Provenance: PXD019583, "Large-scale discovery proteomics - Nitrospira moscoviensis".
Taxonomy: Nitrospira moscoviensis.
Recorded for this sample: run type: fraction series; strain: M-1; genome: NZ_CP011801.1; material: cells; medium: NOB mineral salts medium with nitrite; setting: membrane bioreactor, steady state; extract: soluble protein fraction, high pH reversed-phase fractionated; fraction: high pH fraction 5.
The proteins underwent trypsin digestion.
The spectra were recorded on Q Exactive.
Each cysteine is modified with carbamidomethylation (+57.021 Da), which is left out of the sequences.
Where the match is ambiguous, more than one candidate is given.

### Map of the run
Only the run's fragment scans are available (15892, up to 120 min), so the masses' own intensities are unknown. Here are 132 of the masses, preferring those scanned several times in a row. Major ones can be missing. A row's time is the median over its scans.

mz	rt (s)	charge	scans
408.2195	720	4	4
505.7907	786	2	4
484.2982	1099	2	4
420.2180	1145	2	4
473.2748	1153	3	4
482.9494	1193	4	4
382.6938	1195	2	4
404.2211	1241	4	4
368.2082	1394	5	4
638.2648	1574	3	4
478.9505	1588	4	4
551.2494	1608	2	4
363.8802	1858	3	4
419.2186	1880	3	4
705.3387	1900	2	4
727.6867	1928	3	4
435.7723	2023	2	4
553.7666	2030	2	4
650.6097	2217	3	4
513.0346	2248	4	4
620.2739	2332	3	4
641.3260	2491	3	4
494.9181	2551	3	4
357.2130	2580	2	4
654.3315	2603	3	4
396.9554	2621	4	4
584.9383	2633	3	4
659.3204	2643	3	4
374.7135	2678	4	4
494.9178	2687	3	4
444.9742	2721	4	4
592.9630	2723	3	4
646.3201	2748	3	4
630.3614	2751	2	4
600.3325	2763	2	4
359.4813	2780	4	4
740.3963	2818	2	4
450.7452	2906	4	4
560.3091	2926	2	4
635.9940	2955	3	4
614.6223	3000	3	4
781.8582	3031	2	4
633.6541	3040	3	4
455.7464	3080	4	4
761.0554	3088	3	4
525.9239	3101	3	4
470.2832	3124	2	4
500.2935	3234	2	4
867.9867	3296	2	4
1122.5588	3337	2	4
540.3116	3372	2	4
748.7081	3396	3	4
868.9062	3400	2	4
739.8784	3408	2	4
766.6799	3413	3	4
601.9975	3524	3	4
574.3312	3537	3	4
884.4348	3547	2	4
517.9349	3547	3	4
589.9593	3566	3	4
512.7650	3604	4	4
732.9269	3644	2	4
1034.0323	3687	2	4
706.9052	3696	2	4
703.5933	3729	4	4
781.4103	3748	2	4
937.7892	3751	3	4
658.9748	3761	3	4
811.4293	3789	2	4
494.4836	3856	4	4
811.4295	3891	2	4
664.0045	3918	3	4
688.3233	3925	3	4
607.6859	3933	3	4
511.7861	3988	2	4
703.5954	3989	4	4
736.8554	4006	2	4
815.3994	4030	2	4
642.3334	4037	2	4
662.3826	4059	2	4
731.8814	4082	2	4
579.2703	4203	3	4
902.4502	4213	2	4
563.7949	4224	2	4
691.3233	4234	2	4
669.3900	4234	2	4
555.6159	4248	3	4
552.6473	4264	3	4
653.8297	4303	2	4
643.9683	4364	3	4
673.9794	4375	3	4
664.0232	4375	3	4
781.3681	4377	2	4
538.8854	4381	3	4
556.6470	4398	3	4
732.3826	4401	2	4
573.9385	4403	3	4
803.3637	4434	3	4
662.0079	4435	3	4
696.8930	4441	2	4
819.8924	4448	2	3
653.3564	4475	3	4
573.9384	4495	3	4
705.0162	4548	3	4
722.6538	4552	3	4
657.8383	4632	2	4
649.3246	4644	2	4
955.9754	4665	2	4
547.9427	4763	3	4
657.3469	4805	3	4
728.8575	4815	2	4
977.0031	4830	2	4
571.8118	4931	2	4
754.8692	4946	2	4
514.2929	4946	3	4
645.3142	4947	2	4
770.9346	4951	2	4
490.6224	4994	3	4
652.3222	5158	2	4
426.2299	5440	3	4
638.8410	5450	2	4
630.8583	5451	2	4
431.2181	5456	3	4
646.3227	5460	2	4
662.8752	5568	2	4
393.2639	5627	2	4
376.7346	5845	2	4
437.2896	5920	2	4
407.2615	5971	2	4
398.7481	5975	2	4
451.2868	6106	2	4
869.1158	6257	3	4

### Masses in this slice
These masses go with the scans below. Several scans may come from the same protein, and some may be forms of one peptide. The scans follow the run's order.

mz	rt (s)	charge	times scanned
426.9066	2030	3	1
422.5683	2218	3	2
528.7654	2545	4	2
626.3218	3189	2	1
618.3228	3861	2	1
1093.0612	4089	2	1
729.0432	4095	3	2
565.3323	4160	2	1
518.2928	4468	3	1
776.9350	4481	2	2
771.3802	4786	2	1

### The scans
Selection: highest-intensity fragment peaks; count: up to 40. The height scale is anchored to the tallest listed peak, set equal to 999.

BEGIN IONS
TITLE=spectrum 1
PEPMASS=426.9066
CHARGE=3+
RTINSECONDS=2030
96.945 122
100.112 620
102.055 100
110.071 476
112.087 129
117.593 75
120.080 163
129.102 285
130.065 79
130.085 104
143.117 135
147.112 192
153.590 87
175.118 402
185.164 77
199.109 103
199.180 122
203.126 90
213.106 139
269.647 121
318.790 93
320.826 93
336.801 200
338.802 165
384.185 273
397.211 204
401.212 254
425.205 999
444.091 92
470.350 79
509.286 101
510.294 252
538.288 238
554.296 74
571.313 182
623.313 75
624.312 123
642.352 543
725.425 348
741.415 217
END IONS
Labelled peaks:
y_1 +R: 175.118
y_3 +PE: 401.212
y_5 +GL: 571.313
y_6 +A: 642.352
y_7 +V: 741.415
b_3 +RMH: 425.205
b_3++: 213.106
b_4 +I: 538.288
b_4++: 269.647
y_3-NH3: 384.185
y_5-NH3: 554.296
a_3: 397.211
a_4: 510.294
immonium E: 102.055
immonium H: 110.071
immonium R-NH3: 112.087
Putative peptide: RMHIVAGLPER
P(correct): 0.99
Source protein: Putative N-carbamoyl-D-amino acid hydrolase (NITMOv2_3595, A0A0K2GHA1)

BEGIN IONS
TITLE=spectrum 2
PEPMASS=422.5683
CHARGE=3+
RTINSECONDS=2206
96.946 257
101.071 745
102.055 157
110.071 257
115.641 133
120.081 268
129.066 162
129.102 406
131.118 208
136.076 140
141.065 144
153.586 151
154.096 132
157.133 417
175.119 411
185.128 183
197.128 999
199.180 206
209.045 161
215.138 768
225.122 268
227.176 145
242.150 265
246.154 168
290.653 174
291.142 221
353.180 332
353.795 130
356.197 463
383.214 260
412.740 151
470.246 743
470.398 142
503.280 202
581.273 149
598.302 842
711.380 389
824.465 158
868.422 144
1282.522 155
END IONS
Labelled peaks:
y_1 +R: 175.119
y_2 +A: 246.154
y_3 +H: 383.214
y_4 +S: 470.246
y_5 +Q: 598.302
y_6 +L: 711.380
y_6++: 356.197
y_7 +L: 824.465
y_7++: 412.740
y_5-NH3: 581.273
y_5-H2O++: 290.653
y_5-NH3++: 291.142
y_9-H2O++: 503.280
b_2-H2O: 225.122
b_3-H2O: 353.180
a_1: 102.055
a_2: 215.138
internal AL-CO: 157.133
internal AL: 185.128
internal LL-CO: 199.180
internal LL: 227.176
internal LQ: 242.150
immonium Q: 101.071
immonium H: 110.071
Putative peptide: ELQALLQSHAR
P(correct): 0.99
Source protein: Pentapeptide repeat protein (NITMOv2_3836, A0A0K2GGY8)

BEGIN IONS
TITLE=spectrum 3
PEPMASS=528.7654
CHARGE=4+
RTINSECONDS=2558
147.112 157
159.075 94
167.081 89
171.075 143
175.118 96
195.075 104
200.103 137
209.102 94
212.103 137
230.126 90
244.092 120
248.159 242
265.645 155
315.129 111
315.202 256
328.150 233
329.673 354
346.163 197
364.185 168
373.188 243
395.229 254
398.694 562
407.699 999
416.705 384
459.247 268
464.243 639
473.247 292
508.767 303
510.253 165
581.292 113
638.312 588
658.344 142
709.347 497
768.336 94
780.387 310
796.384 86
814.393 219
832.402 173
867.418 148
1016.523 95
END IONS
Labelled peaks:
y_1 +K: 147.112
y_2 +T: 248.159
y_3 +F: 395.229
y_4 +D: 510.253
y_5 +A: 581.292
y_6 +G: 638.312
y_7 +A: 709.347
y_8 +A: 780.387
y_9 +S: 867.418
b_2 +HA: 209.102
b_3 +H: 346.163
b_4 +L: 459.247
b_4++: 230.126
b_5++ +A: 265.645
b_6 +Q: 658.344
b_6++: 329.673
b_7++ +S: 373.188
b_8 +S: 832.402
b_8++: 416.705
b_9++ +L: 473.247
b_10 +A: 1016.523
b_10++: 508.767
b_3-H2O: 328.150
b_7-H2O++: 364.185
b_8-H2O: 814.393
b_8-H2O++: 407.699
b_9-H2O++: 464.243
internal SA: 159.075
internal AQ: 200.103
internal GAD: 244.092
internal AGAD: 315.129
Putative peptide: HAHLAQSSLAQTSAAGADFTK
P(correct): 0.99
Source protein: Pentapeptide repeat protein (NITMOv2_3836, A0A0K2GGY8)

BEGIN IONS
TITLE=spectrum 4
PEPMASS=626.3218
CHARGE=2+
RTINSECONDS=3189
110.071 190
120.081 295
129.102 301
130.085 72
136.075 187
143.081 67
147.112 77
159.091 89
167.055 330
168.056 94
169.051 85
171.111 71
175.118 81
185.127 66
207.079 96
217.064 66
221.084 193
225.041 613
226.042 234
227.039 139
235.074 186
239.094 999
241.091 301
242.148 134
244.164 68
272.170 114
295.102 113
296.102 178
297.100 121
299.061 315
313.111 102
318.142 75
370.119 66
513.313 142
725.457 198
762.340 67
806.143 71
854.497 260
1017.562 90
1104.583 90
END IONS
Labelled peaks:
y_1 +R: 175.118
y_2 +P: 272.170
y_4 +LQ: 513.313
y_6 +VL: 725.457
y_7 +E: 854.497
y_8 +Y: 1017.562
y_9 +S: 1104.583
b_2 +M[Oxidation]S: 235.074
b_2-H2O: 217.064
a_2: 207.079
immonium Y: 136.075
Putative peptide: M[Oxidation]SYEVLLQPR
P(correct): 0.99
Source protein: Plasmid stabilization system protein (NITMOv2_1736, A0A0K2GB09)

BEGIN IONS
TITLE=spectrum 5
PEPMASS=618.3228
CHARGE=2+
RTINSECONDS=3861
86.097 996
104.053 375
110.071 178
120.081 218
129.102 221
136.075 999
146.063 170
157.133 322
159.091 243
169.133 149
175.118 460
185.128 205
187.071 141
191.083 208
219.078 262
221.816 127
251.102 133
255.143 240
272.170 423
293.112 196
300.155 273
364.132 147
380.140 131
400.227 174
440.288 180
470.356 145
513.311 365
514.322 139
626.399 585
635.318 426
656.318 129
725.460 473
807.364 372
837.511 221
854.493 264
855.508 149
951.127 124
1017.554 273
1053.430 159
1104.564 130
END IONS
Against scan 4, the neutral mass is about 16.00 Da lighter. Shared peaks include that scan's y_1, y_2, y_4, y_6, y_7 and y_8. Shifted by that mass: that scan's b_2 to 219.078.
Labelled peaks:
y_1 +R: 175.118
y_2 +P: 272.170
y_3 +Q: 400.227
y_4 +L: 513.311
y_5 +L: 626.399
y_6 +V: 725.460
y_7 +E: 854.493
y_8 +Y: 1017.554
b_2 +MS: 219.078
y_2-NH3: 255.143
b_3-H2O: 364.132
a_2: 191.083
internal SY: 251.102
internal YE: 293.112
internal SYE: 380.140
immonium L/I: 86.097
immonium M: 104.053
immonium Y: 136.075
Putative peptide: MSYEVLLQPR
P(correct): 0.99
Source protein: Plasmid stabilization system protein (NITMOv2_1736, A0A0K2GB09)

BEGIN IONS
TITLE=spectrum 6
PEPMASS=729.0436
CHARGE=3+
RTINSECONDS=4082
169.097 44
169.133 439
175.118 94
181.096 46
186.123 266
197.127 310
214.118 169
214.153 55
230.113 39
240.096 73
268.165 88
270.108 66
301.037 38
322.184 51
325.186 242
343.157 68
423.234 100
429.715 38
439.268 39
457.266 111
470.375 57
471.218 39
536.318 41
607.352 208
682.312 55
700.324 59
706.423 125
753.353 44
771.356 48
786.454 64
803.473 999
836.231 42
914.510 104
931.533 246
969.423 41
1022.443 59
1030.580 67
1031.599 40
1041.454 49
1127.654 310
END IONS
Labelled peaks:
y_1 +R: 175.118
y_2 +F: 322.184
y_3 +T: 423.234
y_4 +L: 536.318
y_5 +A: 607.352
y_6 +V: 706.423
y_7 +P: 803.473
y_8 +Q: 931.533
y_10 +PV: 1127.654
b_2 +NV: 214.118
b_3 +E: 343.157
b_4 +Q: 471.218
b_6 +QT: 700.324
b_7 +A: 771.356
y_7-NH3: 786.454
y_8-NH3: 914.510
y_8-H2O++: 457.266
b_6-H2O: 682.312
b_7-H2O: 753.353
b_9-H2O: 969.423
b_10-NH3: 1041.454
a_2: 186.123
internal AP: 169.097
internal PV-CO: 169.133
internal PV: 197.127
internal QT: 230.113
internal APV: 268.165
internal PVQ: 325.186
Putative peptide: NVEQQTAESAPVQPVALTFR
P(correct): 0.99
Source protein: Uncharacterized protein (NITMOv2_0744, A0A0K2G8B8)

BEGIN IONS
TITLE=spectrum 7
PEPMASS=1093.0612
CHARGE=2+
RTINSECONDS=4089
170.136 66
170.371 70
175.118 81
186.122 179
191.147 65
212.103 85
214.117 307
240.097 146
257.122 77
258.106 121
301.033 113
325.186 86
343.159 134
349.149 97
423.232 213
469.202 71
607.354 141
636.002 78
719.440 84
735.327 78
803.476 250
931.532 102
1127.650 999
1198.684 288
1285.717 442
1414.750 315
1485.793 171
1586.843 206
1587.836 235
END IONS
Same neutral mass as scan 6, at another charge and at about the same time. Recurring here: scan 6's b_2, b_3, y_1, y_3, y_5, y_7, y_8 and y_10.
Labelled peaks:
y_1 +R: 175.118
y_3 +TF: 423.232
y_5 +AL: 607.354
y_7 +PV: 803.476
y_8 +Q: 931.532
y_10 +PV: 1127.650
y_11 +A: 1198.684
y_12 +S: 1285.717
y_13 +E: 1414.750
y_14 +A: 1485.793
y_15 +T: 1586.843
b_2 +NV: 214.117
b_3 +E: 343.159
a_2: 186.122
internal EQ-H2O: 240.097
internal QQ: 257.122
internal EQ: 258.106
internal PVQ: 325.186
y_15 isotope: 1587.836
Putative peptide: NVEQQTAESAPVQPVALTFR
P(correct): 0.99
Source protein: Uncharacterized protein (NITMOv2_0744, A0A0K2G8B8)

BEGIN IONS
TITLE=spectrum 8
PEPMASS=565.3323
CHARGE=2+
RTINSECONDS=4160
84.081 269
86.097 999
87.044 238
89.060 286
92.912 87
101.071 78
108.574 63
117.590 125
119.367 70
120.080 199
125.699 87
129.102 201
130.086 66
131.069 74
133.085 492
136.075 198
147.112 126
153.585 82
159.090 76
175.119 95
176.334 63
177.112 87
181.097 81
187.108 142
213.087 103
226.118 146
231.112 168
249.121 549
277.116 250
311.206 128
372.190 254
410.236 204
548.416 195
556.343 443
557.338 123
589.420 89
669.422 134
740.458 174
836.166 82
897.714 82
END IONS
Labelled peaks:
y_1 +K: 147.112
y_6: 556.343
y_7 +L: 669.422
y_8 +A: 740.458
b_2 +EF: 277.116
y_1-H2O: 129.102
y_1-NH3: 130.086
b_3-H2O: 372.190
a_2: 249.121
internal PAG: 226.118
internal PAGIA: 410.236
immonium K-NH3: 84.081
immonium L/I: 86.097
immonium F: 120.080
Putative peptide: EFLALPAGIAK
P(correct): 0.99
Source protein: Plasmid stabilization system protein (NITMOv2_1736, A0A0K2GB09)

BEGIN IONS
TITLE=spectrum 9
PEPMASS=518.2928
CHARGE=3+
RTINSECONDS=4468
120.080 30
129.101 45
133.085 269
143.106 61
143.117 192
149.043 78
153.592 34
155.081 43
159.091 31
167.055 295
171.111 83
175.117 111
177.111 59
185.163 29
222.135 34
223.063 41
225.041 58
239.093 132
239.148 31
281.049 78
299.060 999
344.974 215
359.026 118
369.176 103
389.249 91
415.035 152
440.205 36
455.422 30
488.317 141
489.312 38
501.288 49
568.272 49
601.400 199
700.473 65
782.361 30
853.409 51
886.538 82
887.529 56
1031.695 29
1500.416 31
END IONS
Labelled peaks:
y_1 +R: 175.117
y_3 +TI: 389.249
y_4 +V: 488.317
y_5 +L: 601.400
y_6 +V: 700.473
y_8 +DA: 886.538
b_2 +AV: 171.111
b_7: 568.272
b_9 +VD: 782.361
b_10 +A: 853.409
a_2: 143.117
internal DPGV: 369.176
Putative peptide: AVAGDPGVDAVLVTIR
P(correct): 0.99
Source protein: O-methyltransferase MdmC (mdmC, A0A0K2G8R7)

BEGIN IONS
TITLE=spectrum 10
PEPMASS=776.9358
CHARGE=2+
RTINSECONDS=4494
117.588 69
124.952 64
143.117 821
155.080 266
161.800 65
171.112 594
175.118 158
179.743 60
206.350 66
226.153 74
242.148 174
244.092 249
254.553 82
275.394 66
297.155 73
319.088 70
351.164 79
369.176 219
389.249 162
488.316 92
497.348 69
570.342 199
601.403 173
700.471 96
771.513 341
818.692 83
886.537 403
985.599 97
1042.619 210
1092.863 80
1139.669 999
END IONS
The same neutral mass as scan 9, in a different charge state and at about the same time. The peaks in common include that scan's b_2, y_1, y_3, y_4, y_5, y_6 and y_8.
Labelled peaks:
y_1 +R: 175.118
y_3 +TI: 389.249
y_4 +V: 488.316
y_5 +L: 601.403
y_6 +V: 700.471
y_7 +A: 771.513
y_8 +D: 886.537
y_9 +V: 985.599
y_10 +G: 1042.619
y_11 +P: 1139.669
y_11++: 570.342
b_2 +AV: 171.112
b_3 +A: 242.148
a_2: 143.117
internal PG: 155.080
internal AGD: 244.092
internal DPGV: 369.176
Putative peptide: AVAGDPGVDAVLVTIR
P(correct): 0.99
Source protein: O-methyltransferase MdmC (mdmC, A0A0K2G8R7)

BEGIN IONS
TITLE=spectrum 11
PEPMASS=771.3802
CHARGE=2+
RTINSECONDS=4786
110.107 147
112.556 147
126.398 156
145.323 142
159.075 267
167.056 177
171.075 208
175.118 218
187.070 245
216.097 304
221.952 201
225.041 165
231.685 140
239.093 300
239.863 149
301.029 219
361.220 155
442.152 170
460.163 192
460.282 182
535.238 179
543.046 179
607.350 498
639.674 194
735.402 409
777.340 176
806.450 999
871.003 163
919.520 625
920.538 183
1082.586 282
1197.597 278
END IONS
Labelled peaks:
y_1 +R: 175.118
y_3 +VS: 361.220
y_4 +V: 460.282
y_5 +F: 607.350
y_6 +Q: 735.402
y_7 +A: 806.450
y_8 +L: 919.520
y_9 +Y: 1082.586
y_10 +D: 1197.597
b_2 +TG: 159.075
b_3 +G: 216.097
b_5 +ED: 460.163
b_5-H2O: 442.152
internal GE: 187.070
Putative peptide: TGGEDYLAQFVVSR
P(correct): 0.99
Source protein: Bifunctional protein PutA (putA, A0A0K2GCA8)

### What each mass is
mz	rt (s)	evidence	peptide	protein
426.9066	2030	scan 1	RMHIVAGLPER	Putative N-carbamoyl-D-amino acid hydrolase (A0A0K2GHA1)
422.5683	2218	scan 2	ELQALLQSHAR	Pentapeptide repeat protein (A0A0K2GGY8)
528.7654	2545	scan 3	HAHLAQSSLAQTSAAGADFTK	Pentapeptide repeat protein (A0A0K2GGY8)
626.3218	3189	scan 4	M[Oxidation]SYEVLLQPR	Plasmid stabilization system protein (A0A0K2GB09)
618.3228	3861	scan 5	MSYEVLLQPR	Plasmid stabilization system protein (A0A0K2GB09)
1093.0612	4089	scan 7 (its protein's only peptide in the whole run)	NVEQQTAESAPVQPVALTFR	Uncharacterized protein (A0A0K2G8B8) (rests on one peptide)
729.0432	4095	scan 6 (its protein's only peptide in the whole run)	NVEQQTAESAPVQPVALTFR	Uncharacterized protein (A0A0K2G8B8) (rests on one peptide)
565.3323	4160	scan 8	EFLALPAGIAK	Plasmid stabilization system protein (A0A0K2GB09)
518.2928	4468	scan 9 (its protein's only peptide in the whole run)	AVAGDPGVDAVLVTIR	mdmC (rests on one peptide)
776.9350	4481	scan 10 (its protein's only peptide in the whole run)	AVAGDPGVDAVLVTIR	mdmC (rests on one peptide)
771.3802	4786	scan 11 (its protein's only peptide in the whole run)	TGGEDYLAQFVVSR	putA (rests on one peptide)

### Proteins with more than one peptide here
- Scans 2 and 3: 2 peptides of Pentapeptide repeat protein (NITMOv2_3836, A0A0K2GGY8). These scans cover residues 47-57 and 99-119 of its 468 residues.
- Scans 4, 5 and 8: 2 peptides of Plasmid stabilization system protein (NITMOv2_1736, A0A0K2GB09). These scans cover residues 1-10 and 14-24 of its 84 residues.